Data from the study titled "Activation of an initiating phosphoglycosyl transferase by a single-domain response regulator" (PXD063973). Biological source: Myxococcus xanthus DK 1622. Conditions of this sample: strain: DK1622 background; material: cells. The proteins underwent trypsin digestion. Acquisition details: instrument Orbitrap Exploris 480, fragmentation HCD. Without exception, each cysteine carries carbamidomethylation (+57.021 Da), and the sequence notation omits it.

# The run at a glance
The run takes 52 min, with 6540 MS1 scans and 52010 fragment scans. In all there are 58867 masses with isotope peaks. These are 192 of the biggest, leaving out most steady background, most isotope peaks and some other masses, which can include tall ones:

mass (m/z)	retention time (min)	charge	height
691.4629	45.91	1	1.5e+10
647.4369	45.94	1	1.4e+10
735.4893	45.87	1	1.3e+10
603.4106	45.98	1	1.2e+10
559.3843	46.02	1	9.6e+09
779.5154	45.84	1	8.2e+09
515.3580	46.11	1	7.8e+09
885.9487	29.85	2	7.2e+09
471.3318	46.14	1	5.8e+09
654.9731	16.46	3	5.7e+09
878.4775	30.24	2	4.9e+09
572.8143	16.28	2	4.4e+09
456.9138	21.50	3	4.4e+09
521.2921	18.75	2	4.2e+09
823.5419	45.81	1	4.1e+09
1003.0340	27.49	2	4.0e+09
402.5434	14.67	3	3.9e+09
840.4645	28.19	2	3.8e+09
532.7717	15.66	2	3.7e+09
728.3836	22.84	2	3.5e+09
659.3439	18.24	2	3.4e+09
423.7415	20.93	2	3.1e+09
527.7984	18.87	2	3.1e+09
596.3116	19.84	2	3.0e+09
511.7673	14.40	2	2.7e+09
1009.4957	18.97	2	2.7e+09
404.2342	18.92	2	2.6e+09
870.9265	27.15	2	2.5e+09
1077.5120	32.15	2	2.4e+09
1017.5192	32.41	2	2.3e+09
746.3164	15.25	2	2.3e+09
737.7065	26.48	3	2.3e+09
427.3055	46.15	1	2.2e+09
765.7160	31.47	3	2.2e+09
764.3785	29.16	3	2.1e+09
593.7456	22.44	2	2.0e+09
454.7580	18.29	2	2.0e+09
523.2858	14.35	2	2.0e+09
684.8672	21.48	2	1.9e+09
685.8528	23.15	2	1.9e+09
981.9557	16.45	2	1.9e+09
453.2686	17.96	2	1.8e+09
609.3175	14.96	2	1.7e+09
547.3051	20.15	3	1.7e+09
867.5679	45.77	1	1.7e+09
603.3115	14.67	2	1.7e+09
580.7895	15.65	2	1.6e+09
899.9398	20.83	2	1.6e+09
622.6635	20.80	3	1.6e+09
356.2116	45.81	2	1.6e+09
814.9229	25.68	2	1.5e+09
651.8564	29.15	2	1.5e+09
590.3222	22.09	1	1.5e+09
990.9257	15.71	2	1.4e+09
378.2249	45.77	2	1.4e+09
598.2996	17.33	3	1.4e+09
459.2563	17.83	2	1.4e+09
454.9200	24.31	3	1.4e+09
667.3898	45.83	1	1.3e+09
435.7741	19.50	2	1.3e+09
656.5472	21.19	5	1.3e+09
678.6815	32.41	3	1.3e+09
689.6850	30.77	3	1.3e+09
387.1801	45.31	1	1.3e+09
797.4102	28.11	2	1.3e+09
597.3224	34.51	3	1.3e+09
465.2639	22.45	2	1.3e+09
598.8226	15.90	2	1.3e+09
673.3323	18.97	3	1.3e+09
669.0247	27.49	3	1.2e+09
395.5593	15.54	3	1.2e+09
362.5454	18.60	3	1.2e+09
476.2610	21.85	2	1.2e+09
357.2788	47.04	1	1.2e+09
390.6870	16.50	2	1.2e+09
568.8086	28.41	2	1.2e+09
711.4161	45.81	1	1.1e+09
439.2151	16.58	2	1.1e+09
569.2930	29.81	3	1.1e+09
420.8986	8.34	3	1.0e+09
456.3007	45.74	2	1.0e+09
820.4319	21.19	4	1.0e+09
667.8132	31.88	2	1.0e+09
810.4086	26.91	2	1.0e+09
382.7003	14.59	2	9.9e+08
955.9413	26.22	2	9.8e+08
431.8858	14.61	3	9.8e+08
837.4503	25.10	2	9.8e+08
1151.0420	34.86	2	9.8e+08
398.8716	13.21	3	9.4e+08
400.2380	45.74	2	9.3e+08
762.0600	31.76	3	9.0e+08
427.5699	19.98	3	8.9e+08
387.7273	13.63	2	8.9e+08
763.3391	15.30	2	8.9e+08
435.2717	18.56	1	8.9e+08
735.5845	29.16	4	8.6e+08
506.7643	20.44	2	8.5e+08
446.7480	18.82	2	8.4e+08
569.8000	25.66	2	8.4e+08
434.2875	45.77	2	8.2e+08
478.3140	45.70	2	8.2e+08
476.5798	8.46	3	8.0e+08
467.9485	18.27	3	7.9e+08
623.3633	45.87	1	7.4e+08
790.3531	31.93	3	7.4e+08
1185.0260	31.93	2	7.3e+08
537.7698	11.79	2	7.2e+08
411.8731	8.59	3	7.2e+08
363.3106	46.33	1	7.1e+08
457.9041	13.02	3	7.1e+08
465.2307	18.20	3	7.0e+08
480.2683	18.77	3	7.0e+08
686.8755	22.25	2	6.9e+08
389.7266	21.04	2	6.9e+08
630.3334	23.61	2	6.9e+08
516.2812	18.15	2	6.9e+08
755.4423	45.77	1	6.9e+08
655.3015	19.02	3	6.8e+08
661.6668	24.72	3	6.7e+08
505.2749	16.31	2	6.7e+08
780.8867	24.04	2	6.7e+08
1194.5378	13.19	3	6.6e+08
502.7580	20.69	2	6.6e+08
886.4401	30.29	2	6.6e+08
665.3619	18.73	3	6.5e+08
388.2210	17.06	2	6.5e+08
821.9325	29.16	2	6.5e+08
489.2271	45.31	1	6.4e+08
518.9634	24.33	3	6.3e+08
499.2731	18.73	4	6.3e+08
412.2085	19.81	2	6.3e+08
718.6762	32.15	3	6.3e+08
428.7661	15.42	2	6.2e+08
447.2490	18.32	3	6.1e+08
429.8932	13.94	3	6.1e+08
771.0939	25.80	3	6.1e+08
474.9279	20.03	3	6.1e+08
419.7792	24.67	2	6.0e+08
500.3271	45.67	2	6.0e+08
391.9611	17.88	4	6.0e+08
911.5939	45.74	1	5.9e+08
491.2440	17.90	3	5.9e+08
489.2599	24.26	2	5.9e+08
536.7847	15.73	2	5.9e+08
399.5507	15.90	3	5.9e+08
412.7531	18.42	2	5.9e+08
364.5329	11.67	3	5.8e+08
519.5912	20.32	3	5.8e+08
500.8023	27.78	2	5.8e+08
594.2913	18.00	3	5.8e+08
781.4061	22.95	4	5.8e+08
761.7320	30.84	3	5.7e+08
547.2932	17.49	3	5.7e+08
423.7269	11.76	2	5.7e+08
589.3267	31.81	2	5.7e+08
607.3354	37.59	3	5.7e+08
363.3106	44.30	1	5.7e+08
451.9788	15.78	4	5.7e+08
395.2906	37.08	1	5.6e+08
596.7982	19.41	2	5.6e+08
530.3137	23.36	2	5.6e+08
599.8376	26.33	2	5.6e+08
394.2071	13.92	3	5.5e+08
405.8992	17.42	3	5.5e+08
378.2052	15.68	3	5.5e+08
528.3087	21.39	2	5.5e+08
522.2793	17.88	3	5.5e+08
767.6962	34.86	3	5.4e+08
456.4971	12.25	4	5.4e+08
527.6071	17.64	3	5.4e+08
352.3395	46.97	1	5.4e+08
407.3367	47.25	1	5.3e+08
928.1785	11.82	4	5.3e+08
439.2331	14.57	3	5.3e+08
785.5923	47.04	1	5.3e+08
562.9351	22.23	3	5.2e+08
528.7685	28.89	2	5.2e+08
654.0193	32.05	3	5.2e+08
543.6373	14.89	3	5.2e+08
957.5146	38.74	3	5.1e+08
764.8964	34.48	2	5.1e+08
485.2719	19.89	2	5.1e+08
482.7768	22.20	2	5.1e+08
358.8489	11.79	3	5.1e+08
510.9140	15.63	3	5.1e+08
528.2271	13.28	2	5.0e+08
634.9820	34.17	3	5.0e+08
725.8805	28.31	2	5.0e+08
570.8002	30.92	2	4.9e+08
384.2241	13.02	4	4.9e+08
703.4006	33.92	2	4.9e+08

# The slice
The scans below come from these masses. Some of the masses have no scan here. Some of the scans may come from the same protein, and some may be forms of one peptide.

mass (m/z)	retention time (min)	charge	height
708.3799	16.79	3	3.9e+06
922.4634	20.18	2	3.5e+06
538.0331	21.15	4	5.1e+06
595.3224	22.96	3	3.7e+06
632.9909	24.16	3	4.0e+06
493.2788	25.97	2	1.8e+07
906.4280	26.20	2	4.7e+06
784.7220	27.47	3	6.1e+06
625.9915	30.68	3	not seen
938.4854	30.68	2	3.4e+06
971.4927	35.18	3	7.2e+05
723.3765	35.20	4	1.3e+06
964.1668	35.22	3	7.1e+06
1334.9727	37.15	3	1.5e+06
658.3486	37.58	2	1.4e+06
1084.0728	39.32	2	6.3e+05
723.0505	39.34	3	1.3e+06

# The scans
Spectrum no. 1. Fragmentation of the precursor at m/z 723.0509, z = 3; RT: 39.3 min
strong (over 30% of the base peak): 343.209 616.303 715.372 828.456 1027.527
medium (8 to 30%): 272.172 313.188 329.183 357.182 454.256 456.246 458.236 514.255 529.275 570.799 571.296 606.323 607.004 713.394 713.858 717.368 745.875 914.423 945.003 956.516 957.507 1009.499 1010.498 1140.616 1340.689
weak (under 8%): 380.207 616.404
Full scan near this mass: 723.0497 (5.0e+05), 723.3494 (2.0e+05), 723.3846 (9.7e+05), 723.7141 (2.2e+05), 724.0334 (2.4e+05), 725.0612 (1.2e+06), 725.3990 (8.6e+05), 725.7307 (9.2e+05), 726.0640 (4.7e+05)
Peak labels: 272.172 y2, 343.209 y3, 458.236 y4, 529.275 y5, 616.303 y6, 715.372 y7, 828.456 y8, 956.516 y9, 357.182 b4, 456.246 b5, 914.423 b10, 1009.499 b11-H2O, 329.183 a4, 717.368 parent-NH3+++, 313.188 int QAL, 1010.498 b11-H2O iso1
Call: GEGLVDGSQALLAQLVSADAPR
ID confidence: almost certain
Protein: PEGA domain-containing protein (MXAN_5743, Q1D0E3)

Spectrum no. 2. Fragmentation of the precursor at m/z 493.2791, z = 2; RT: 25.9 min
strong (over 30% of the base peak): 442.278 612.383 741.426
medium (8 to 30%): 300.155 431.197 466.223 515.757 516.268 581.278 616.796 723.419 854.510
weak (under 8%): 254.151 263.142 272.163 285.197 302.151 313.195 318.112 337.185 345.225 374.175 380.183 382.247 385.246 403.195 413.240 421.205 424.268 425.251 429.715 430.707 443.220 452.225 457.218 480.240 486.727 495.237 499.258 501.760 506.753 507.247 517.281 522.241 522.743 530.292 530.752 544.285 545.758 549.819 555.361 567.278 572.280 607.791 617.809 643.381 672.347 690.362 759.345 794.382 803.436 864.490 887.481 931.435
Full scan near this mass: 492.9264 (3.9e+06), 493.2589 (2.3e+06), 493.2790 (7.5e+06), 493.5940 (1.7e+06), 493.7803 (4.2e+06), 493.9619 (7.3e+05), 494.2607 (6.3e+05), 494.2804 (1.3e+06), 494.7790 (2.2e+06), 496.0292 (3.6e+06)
Peak labels: 345.225 y3, 442.278 y4, 555.361 y5, 612.383 y6, 741.426 y7, 854.510 y8, 374.175 b3, 431.197 b4, 544.285 b5, 424.268 y4-H2O, 425.251 y4-NH3, 723.419 y7-H2O, 300.155 int LEG, 413.240 int LEGI
Call: MLEGIPLGR
ID confidence: almost certain
Protein: 3-oxoacyl-[acyl-carrier-protein] reductase (fabG, Q1D341)

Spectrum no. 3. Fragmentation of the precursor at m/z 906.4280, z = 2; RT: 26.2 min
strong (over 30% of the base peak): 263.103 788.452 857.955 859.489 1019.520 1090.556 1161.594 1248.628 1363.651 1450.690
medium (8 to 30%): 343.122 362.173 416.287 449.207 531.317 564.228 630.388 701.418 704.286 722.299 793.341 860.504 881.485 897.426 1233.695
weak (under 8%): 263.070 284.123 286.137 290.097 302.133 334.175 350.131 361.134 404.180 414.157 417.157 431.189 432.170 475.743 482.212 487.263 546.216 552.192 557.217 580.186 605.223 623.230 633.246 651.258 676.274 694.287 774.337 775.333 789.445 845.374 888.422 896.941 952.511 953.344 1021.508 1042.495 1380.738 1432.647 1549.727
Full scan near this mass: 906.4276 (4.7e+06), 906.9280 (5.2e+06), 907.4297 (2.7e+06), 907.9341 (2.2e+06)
Peak labels: 416.287 y4, 531.317 y5, 630.388 y6, 701.418 y7, 788.452 y8, 859.489 y9, 1019.520 y10, 1090.556 y11, 1161.594 y12, 1248.628 y13, 1363.651 y14, 1450.690 y15, 263.103 b2, 362.173 b3, 449.207 b4, 564.228 b5, 651.258 b6, 722.299 b7, 793.341 b8, 431.189 b4-H2O, 546.216 b5-H2O, 633.246 b6-H2O, 704.286 b7-H2O, 775.333 b8-H2O, 334.175 a3, 897.426 parent-H2O++, 284.123 int DVS-H2O, 290.097 int SDS, 302.133 int DVS, 361.134 int SDSA
Call: FDVSDSAACASAVDGIVK
ID confidence: almost certain
Protein: 3-oxoacyl-[acyl-carrier-protein] reductase (fabG, Q1D341)

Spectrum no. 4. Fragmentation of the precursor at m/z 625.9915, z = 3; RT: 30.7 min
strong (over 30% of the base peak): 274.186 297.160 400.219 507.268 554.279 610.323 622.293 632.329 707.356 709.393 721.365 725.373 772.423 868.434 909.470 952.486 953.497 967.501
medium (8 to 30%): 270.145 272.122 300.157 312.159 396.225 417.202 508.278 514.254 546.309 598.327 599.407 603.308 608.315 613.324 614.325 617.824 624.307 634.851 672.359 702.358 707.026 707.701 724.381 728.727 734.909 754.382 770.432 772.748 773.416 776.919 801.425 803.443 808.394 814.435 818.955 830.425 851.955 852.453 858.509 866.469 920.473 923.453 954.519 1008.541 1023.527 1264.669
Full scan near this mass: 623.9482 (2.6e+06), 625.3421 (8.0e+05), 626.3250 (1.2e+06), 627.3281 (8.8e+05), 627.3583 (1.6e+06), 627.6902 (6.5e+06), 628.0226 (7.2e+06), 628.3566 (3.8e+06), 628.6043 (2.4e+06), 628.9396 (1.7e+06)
Peak labels: 507.268 y4, 622.293 y5, 721.365 y6, 868.434 y7, 967.501 y8, 632.329 y11++, 417.202 b4, 514.254 b5, 613.324 b6, 909.470 b9, 1008.541 b10, 270.145 b3-H2O, 272.122 int VDG, 396.225 int VPAQ
Call: VSTEPVPAQVFVDGQFR
ID confidence: almost certain
Protein: PEGA domain-containing protein (MXAN_5743, Q1D0E3)

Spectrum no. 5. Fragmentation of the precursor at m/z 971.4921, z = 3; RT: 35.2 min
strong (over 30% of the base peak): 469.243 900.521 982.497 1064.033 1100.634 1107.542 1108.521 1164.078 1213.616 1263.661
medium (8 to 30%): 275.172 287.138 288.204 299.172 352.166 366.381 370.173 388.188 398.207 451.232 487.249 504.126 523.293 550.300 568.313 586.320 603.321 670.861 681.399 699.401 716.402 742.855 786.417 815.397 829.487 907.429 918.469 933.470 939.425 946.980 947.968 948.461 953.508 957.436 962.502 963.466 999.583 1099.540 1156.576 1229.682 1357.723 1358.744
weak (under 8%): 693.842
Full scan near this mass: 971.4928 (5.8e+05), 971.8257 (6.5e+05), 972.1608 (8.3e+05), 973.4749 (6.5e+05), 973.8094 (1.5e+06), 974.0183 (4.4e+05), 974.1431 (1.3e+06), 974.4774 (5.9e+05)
Peak labels: 275.172 y3, 603.321 y6, 716.402 y7, 829.487 y8, 900.521 y9, 999.583 y10, 1100.634 y11, 1229.682 y12, 1357.723 y13, 918.469 y18++, 946.980 y19++, 982.497 y20++, 1064.033 y21++, 1107.542 y22++, 1164.078 y23++, 1213.616 y24++, 287.138 b4, 388.188 b5, 487.249 b6, 586.320 b7, 699.401 b8, 670.861 y13-NH3++, 370.173 b5-H2O, 469.243 b6-H2O, 568.313 b7-H2O, 681.399 b8-H2O
Call: AGASTVVISYAGNEAAAQETVALLQAEGAK with a sodium ion in place of a proton (+21.982 Da) (unlocalised)
ID confidence: highly likely
Protein: 3-oxoacyl-[acyl-carrier-protein] reductase (fabG, Q1D341)

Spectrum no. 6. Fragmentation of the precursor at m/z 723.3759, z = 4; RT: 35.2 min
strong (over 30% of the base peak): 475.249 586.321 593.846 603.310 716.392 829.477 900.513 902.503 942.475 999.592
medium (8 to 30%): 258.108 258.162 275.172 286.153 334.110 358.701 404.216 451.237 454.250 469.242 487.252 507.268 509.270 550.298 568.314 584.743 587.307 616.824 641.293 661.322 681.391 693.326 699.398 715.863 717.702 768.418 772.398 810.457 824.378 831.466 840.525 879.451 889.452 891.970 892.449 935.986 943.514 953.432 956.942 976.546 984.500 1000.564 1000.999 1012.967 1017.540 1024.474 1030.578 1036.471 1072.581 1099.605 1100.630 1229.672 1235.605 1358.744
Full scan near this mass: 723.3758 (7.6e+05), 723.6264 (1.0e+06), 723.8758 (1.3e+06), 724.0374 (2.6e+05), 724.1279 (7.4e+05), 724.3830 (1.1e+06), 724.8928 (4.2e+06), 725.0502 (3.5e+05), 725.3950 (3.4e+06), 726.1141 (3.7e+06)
Compared with scan 5, the neutral mass is about 21.98 Da lighter. Recurring here: that scan's y3, y6, y7, y8, y9, y10, y11 and y12. Moved by the same mass, divided by the ion's charge: that scan's y19++ to 935.986.
Peak labels: 275.172 y3, 404.216 y4, 475.249 y5, 603.310 y6, 716.392 y7, 358.701 y7++, 829.477 y8, 900.513 y9, 999.592 y10, 1100.630 y11, 1229.672 y12, 935.986 y19++, 487.252 b6, 586.321 b7, 699.398 b8, 469.242 b6-H2O, 568.314 b7-H2O, 681.391 b8-H2O, 768.418 b9-H2O, 258.108 int QE
Call: AGASTVVISYAGNEAAAQETVALLQAEGAK
ID confidence: highly likely
Protein: 3-oxoacyl-[acyl-carrier-protein] reductase (fabG, Q1D341)

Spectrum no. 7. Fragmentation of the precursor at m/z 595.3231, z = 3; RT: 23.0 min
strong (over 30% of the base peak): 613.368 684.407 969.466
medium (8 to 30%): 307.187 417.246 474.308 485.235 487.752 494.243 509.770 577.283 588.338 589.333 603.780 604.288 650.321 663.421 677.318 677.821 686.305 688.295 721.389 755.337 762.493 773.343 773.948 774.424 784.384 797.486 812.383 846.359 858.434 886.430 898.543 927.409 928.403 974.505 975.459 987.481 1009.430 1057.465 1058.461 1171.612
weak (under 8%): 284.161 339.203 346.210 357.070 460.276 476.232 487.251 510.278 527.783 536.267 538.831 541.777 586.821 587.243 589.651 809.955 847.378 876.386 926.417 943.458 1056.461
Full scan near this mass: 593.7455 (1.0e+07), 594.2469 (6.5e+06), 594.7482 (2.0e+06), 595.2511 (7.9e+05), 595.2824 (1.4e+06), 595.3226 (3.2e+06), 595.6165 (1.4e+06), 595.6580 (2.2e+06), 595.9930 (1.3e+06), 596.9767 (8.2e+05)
Peak labels: 346.210 y3, 417.246 y4, 613.368 y6, 307.187 y6++, 684.407 y7, 797.486 y8, 898.543 y9, 587.243 b5, 686.305 b6, 773.343 b7, 886.430 b8, 987.481 b9, 494.243 b9++, 755.337 b7-H2O, 969.466 b9-H2O, 485.235 b9-H2O++, 541.777 b10-H2O++, 858.434 a8, 589.651 parent-NH3+++, 339.203 int APVA
Call: ERDGEVSLTLAPVAAQK
ID confidence: almost certain
Protein: PEGA domain-containing protein (MXAN_5743, Q1D0E3)

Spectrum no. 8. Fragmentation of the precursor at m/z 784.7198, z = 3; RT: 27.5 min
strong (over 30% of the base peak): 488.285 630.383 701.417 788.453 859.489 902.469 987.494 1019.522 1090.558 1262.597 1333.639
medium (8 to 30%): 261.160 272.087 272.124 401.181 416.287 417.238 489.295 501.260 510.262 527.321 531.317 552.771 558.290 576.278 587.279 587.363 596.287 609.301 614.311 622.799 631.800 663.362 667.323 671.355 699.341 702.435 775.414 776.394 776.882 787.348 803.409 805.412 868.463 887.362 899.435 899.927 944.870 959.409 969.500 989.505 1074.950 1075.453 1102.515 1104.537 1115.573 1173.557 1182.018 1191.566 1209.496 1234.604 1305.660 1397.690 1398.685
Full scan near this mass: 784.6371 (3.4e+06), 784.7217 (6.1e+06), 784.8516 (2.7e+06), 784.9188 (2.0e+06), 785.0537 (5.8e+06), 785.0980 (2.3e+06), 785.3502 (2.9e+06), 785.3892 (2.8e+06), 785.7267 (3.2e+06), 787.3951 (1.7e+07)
Relative to scan 3, this peptide measures about 540.30 Da heavier. Shared peaks include scan 3's y4, y5, y6, y7, y8, y9, y10 and y11. Moved by the same mass: that scan's b2 to 803.409 (b7 here), b3 to 902.469 (b8 here), b4 to 989.505 (b9 here), b5 to 1104.537 (b10 here), b6 to 1191.566 (b11 here).
Peak labels: 416.287 y4, 531.317 y5, 630.383 y6, 701.417 y7, 788.453 y8, 859.489 y9, 1019.522 y10, 510.262 y10++, 1090.558 y11, 272.124 b3, 803.409 b7, 902.469 b8, 989.505 b9, 1104.537 b10, 552.771 b10++, 1191.566 b11, 596.287 b11++, 1262.597 b12, 631.800 b12++, 1333.639 b13, 667.323 b13++, 501.260 y10-H2O++, 671.355 b6-NH3, 1173.557 b11-H2O, 587.279 b11-H2O++, 622.799 b12-H2O++, 1234.604 a12
Call: AEAIRFDVSDSAACASAVDGIVK
ID confidence: almost certain
Protein: 3-oxoacyl-[acyl-carrier-protein] reductase (fabG, Q1D341)
Likely interfering peptide: IFDAYYPDRYYNHDAEDPDGMVALER, charge 4, m/z 784.60; its peaks: 261.160 b2, 488.285 y4, 775.414 y7, 987.494 y9, 1102.515 y10

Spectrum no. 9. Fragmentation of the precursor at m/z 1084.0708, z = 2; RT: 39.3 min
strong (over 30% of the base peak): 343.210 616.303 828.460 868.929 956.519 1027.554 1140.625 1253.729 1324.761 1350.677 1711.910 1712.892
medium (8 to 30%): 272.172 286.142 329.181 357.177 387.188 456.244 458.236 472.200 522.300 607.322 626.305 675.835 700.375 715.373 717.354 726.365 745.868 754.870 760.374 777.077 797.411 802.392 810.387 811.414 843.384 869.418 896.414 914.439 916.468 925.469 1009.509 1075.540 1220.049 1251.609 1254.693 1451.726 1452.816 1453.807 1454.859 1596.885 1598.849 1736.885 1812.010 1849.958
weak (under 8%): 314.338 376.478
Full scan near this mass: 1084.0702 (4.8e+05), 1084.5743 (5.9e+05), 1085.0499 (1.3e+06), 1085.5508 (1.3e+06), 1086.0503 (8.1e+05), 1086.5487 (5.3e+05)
The same neutral mass as scan 1, at another charge and at about the same time. Recurring here: scan 1's b5, y2, y3, y4, y6, y7, y8 and y9.
Peak labels: 272.172 y2, 343.210 y3, 458.236 y4, 616.303 y6, 715.373 y7, 828.460 y8, 956.519 y9, 1027.554 y10, 1140.625 y11, 1253.729 y12, 1324.761 y13, 1452.816 y14, 1596.885 y16, 1711.910 y17, 357.177 b4, 456.244 b5, 843.384 b9, 896.414 b10-H2O, 1009.509 b11-H2O, 329.181 a4, 1453.807 y14 iso1
Call: GEGLVDGSQALLAQLVSADAPR
ID confidence: almost certain
Protein: PEGA domain-containing protein (MXAN_5743, Q1D0E3)

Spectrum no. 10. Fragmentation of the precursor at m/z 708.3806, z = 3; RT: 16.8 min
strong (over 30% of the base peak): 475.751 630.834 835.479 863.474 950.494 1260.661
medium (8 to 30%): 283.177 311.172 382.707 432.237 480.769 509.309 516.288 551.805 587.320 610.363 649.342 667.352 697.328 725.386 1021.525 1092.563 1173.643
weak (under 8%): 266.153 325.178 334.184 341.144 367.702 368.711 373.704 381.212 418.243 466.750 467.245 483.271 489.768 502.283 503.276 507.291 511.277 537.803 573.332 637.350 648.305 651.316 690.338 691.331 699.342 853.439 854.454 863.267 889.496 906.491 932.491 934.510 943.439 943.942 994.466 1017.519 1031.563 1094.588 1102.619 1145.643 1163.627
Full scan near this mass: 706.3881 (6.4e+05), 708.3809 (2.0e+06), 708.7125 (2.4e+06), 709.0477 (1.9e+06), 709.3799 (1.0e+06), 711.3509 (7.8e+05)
Peak labels: 509.309 y5, 610.363 y6, 725.386 y7, 853.439 y8, 950.494 y9, 475.751 y9++, 1021.525 y10, 511.277 y10++, 1092.563 y11, 1163.627 y12, 1260.661 y13, 630.834 y13++, 483.271 b5, 667.352 b7, 334.184 b7++, 382.707 b8++, 863.474 b9, 432.237 b9++, 480.769 b10++, 1031.563 b11, 516.288 b11++, 1102.619 b12, 551.805 b12++, 1173.643 b13, 587.320 b13++, 932.491 y9-H2O, 466.750 y9-H2O++, 467.245 y9-NH3++, 649.342 b7-H2O, 325.178 b7-H2O++, 373.704 b8-H2O++, 835.479 a9, 1145.643 a13, 266.153 int PAP, 311.172 int PAAA, 341.144 int PQD, 381.212 int PSPV, 507.291 int PVPAAA
Call: ASRPAPSPVPAAAPQDTPPAPK
ID confidence: almost certain
Protein: PEGA domain-containing protein (MXAN_5743, Q1D0E3)

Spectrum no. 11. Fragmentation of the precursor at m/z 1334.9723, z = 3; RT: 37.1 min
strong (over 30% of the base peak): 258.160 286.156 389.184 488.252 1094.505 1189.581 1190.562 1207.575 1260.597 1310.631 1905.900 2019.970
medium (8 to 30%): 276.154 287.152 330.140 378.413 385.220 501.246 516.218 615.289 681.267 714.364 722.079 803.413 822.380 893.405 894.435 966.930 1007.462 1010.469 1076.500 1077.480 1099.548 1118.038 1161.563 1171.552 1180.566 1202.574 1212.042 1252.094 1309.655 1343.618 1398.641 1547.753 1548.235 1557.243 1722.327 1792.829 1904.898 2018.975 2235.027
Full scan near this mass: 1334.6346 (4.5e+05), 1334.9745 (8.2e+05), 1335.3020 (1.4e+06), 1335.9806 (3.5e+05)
Peak labels: nothing assigned
Call: none found

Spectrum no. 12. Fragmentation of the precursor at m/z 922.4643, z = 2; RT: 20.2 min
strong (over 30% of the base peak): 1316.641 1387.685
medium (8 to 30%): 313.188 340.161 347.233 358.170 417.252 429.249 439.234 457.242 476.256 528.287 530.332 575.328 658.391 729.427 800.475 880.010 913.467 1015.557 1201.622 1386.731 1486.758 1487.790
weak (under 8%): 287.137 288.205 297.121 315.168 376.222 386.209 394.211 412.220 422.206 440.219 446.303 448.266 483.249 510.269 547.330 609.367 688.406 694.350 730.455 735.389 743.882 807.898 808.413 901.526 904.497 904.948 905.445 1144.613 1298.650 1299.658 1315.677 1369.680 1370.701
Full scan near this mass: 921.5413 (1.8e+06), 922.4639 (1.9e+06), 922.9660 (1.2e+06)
Peak labels: 288.205 y2, 417.252 y3, 530.332 y4, 658.391 y5, 729.427 y6, 800.475 y7, 901.526 y8, 1015.557 y9, 1144.613 y10, 1201.622 y11, 1316.641 y12, 1387.685 y13, 694.350 y13++, 1486.758 y14, 743.882 y14++, 807.898 y15++, 358.170 b4, 457.242 b5, 528.287 b6, 1298.650 y12-H2O, 1369.680 y13-H2O, 340.161 b4-H2O, 439.234 b5-H2O, 440.219 b5-NH3, 510.269 b6-H2O, 429.249 a5, 913.467 parent-H2O++, 287.137 int ASQ, 313.188 int AQL, 315.168 int SQV, 1299.658 y12-H2O iso1
Call: AASQVAN[Deamidated]GENTAAQLEIR
ID confidence: almost certain
Protein: PEGA domain-containing protein (MXAN_5743, Q1D0E3)

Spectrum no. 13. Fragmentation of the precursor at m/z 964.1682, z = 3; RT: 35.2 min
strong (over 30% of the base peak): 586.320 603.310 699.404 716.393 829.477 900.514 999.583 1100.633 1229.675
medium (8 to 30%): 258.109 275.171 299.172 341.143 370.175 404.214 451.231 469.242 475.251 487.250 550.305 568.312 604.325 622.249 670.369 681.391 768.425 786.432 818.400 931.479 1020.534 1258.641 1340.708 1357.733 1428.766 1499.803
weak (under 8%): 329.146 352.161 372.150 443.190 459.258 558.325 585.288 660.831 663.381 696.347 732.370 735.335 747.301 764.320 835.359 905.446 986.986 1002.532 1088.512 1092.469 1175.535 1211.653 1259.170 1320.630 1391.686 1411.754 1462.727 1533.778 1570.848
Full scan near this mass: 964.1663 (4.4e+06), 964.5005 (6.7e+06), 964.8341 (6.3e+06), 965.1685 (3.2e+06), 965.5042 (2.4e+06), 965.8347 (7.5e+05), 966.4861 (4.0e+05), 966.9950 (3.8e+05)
Same neutral mass as scan 6, at another charge and at about the same time. Shared peaks include scan 6's y5, y6, y7, y8, y9, y10, y11 and y12.
Peak labels: 275.171 y3, 404.214 y4, 475.251 y5, 603.310 y6, 716.393 y7, 829.477 y8, 900.514 y9, 999.583 y10, 1100.633 y11, 1229.675 y12, 1357.733 y13, 1428.766 y14, 1499.803 y15, 1570.848 y16, 487.250 b6, 586.320 b7, 699.404 b8, 786.432 b9, 1020.534 b11, 1320.630 b14, 1391.686 b15, 1462.727 b16, 1211.653 y12-H2O, 1340.708 y13-NH3, 670.369 y13-H2O++, 1411.754 y14-NH3, 370.175 b5-H2O, 469.242 b6-H2O, 568.312 b7-H2O, 681.391 b8-H2O, 768.425 b9-H2O, 931.479 b10-H2O, 1002.532 b11-H2O, 459.258 a6, 558.325 a7, 258.109 int QE, 329.146 int AQE, 372.150 int AGNE
Call: AGASTVVISYAGNEAAAQETVALLQAEGAK
ID confidence: almost certain
Protein: 3-oxoacyl-[acyl-carrier-protein] reductase (fabG, Q1D341)

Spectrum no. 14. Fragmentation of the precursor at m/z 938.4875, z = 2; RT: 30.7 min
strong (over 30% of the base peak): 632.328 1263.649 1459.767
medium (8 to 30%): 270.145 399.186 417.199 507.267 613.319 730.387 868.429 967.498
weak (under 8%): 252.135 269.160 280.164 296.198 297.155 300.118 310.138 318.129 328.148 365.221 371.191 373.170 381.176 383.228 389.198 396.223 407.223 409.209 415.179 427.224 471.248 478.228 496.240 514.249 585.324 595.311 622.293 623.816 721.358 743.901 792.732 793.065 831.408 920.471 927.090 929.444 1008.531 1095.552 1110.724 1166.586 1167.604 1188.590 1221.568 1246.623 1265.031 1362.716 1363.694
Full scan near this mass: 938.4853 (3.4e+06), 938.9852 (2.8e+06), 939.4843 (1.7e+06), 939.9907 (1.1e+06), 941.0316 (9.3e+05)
The same neutral mass as scan 4, in a different charge state and at about the same time. The peaks in common include that scan's b6, b10, y4, y5, y6, y7, y8 and y11++.
Peak labels: 507.267 y4, 622.293 y5, 721.358 y6, 868.429 y7, 967.498 y8, 1095.552 y9, 1166.586 y10, 1263.649 y11, 632.328 y11++, 1362.716 y12, 1459.767 y13, 730.387 y13++, 417.199 b4, 514.249 b5, 613.319 b6, 1008.531 b10, 1246.623 y11-NH3, 623.816 y11-NH3++, 270.145 b3-H2O, 399.186 b4-H2O, 496.240 b5-H2O, 595.311 b6-H2O, 585.324 a6, 297.155 int PAQ, 300.118 int STE-H2O, 310.138 int TEP-H2O, 318.129 int STE, 328.148 int TEP, 396.223 int VPAQ, 415.179 int STEP
Call: VSTEPVPAQVFVDGQFR
ID confidence: almost certain
Protein: PEGA domain-containing protein (MXAN_5743, Q1D0E3)

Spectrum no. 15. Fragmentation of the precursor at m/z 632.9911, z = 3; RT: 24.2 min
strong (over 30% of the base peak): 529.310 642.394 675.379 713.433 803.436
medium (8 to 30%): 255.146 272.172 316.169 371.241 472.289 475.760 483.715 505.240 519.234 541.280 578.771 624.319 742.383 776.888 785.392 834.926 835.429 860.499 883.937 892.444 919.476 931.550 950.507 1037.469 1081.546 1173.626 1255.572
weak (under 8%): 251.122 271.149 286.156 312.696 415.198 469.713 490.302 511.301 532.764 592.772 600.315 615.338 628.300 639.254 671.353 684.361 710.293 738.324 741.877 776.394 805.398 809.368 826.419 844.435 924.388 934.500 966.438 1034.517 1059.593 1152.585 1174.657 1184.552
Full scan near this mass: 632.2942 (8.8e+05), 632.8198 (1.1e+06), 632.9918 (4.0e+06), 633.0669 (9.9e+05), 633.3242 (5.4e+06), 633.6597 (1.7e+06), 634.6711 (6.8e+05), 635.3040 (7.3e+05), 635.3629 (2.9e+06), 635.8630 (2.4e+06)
Peak labels: 272.172 y2, 371.241 y3, 472.289 y4, 529.310 y5, 642.394 y6, 713.433 y7, 860.499 y8, 931.550 y9, 1059.593 y10, 1173.626 y11, 684.361 y13++, 741.877 y14++, 785.392 y15++, 834.926 y16++, 892.444 y17++, 966.438 b9, 483.715 b9++, 1037.469 b10, 519.234 b10++, 592.772 b11++, 1255.572 b12, 255.146 y2-NH3, 511.301 y5-H2O, 312.696 y6-H2O++, 776.394 y15-H2O++, 776.888 y15-NH3++, 826.419 y16-NH3++, 883.937 y17-NH3++, 742.383 y14++ iso1, 835.429 y16++ iso1
Call: LDVSDGHNQAFALGTVPR
ID confidence: almost certain
Protein: PEGA domain-containing protein (MXAN_5743, Q1D0E3)

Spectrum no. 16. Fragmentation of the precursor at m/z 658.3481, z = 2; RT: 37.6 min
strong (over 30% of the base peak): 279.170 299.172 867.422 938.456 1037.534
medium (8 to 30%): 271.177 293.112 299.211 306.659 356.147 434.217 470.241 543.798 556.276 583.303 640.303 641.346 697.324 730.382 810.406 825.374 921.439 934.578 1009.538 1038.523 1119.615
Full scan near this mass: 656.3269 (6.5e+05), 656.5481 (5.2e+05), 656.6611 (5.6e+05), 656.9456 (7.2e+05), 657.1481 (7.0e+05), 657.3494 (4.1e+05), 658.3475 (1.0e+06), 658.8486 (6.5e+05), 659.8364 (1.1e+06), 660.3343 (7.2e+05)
Peak labels: 279.170 y2, 640.303 b6, 810.406 b8, 867.422 b9, 938.456 b10, 1037.534 b11, 921.439 b10-NH3, 1009.538 a11, 299.172 int VAGA, 356.147 int PEE
Call: LGNPEEVAGAVLF
ID confidence: highly likely
Protein: 3-oxoacyl-[acyl-carrier-protein] reductase (fabG, Q1D341)

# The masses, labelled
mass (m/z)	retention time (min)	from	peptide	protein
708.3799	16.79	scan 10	ASRPAPSPVPAAAPQDTPPAPK	PEGA domain-containing protein (Q1D0E3)
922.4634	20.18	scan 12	AASQVAN[Deamidated]GENTAAQLEIR	PEGA domain-containing protein (Q1D0E3)
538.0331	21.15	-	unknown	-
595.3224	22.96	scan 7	ERDGEVSLTLAPVAAQK	PEGA domain-containing protein (Q1D0E3)
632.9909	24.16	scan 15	LDVSDGHNQAFALGTVPR	PEGA domain-containing protein (Q1D0E3)
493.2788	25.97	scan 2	MLEGIPLGR	fabG
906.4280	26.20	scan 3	FDVSDSAACASAVDGIVK	fabG
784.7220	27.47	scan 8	AEAIRFDVSDSAACASAVDGIVK	fabG
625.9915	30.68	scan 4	VSTEPVPAQVFVDGQFR	PEGA domain-containing protein (Q1D0E3)
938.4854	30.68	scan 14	VSTEPVPAQVFVDGQFR	PEGA domain-containing protein (Q1D0E3)
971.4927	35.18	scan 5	AGASTVVISYAGNEAAAQETVALLQAEGAK, carrying a sodium ion in place of a proton (+21.982 Da) at an undetermined site	fabG
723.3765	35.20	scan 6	AGASTVVISYAGNEAAAQETVALLQAEGAK	fabG
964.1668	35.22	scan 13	AGASTVVISYAGNEAAAQETVALLQAEGAK	fabG
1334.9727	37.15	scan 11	unknown	-
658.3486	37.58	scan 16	LGNPEEVAGAVLF	fabG
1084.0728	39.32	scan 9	GEGLVDGSQALLAQLVSADAPR	PEGA domain-containing protein (Q1D0E3)
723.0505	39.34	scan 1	GEGLVDGSQALLAQLVSADAPR	PEGA domain-containing protein (Q1D0E3)

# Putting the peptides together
- Scans 1, 4, 7, 9, 10, 12, 14 and 15: 6 peptides of PEGA domain-containing protein (MXAN_5743, Q1D0E3). These scans cover residues 161-178, 219-235, 266-282, 337-376 and 482-503 of its 608 residues.
- Scans 2, 3, 5, 6, 8, 13 and 16: 5 peptides of 3-oxoacyl-[acyl-carrier-protein] reductase (fabG, Q1D341). These scans cover residues 29-81 and 206-227 of its 249 residues.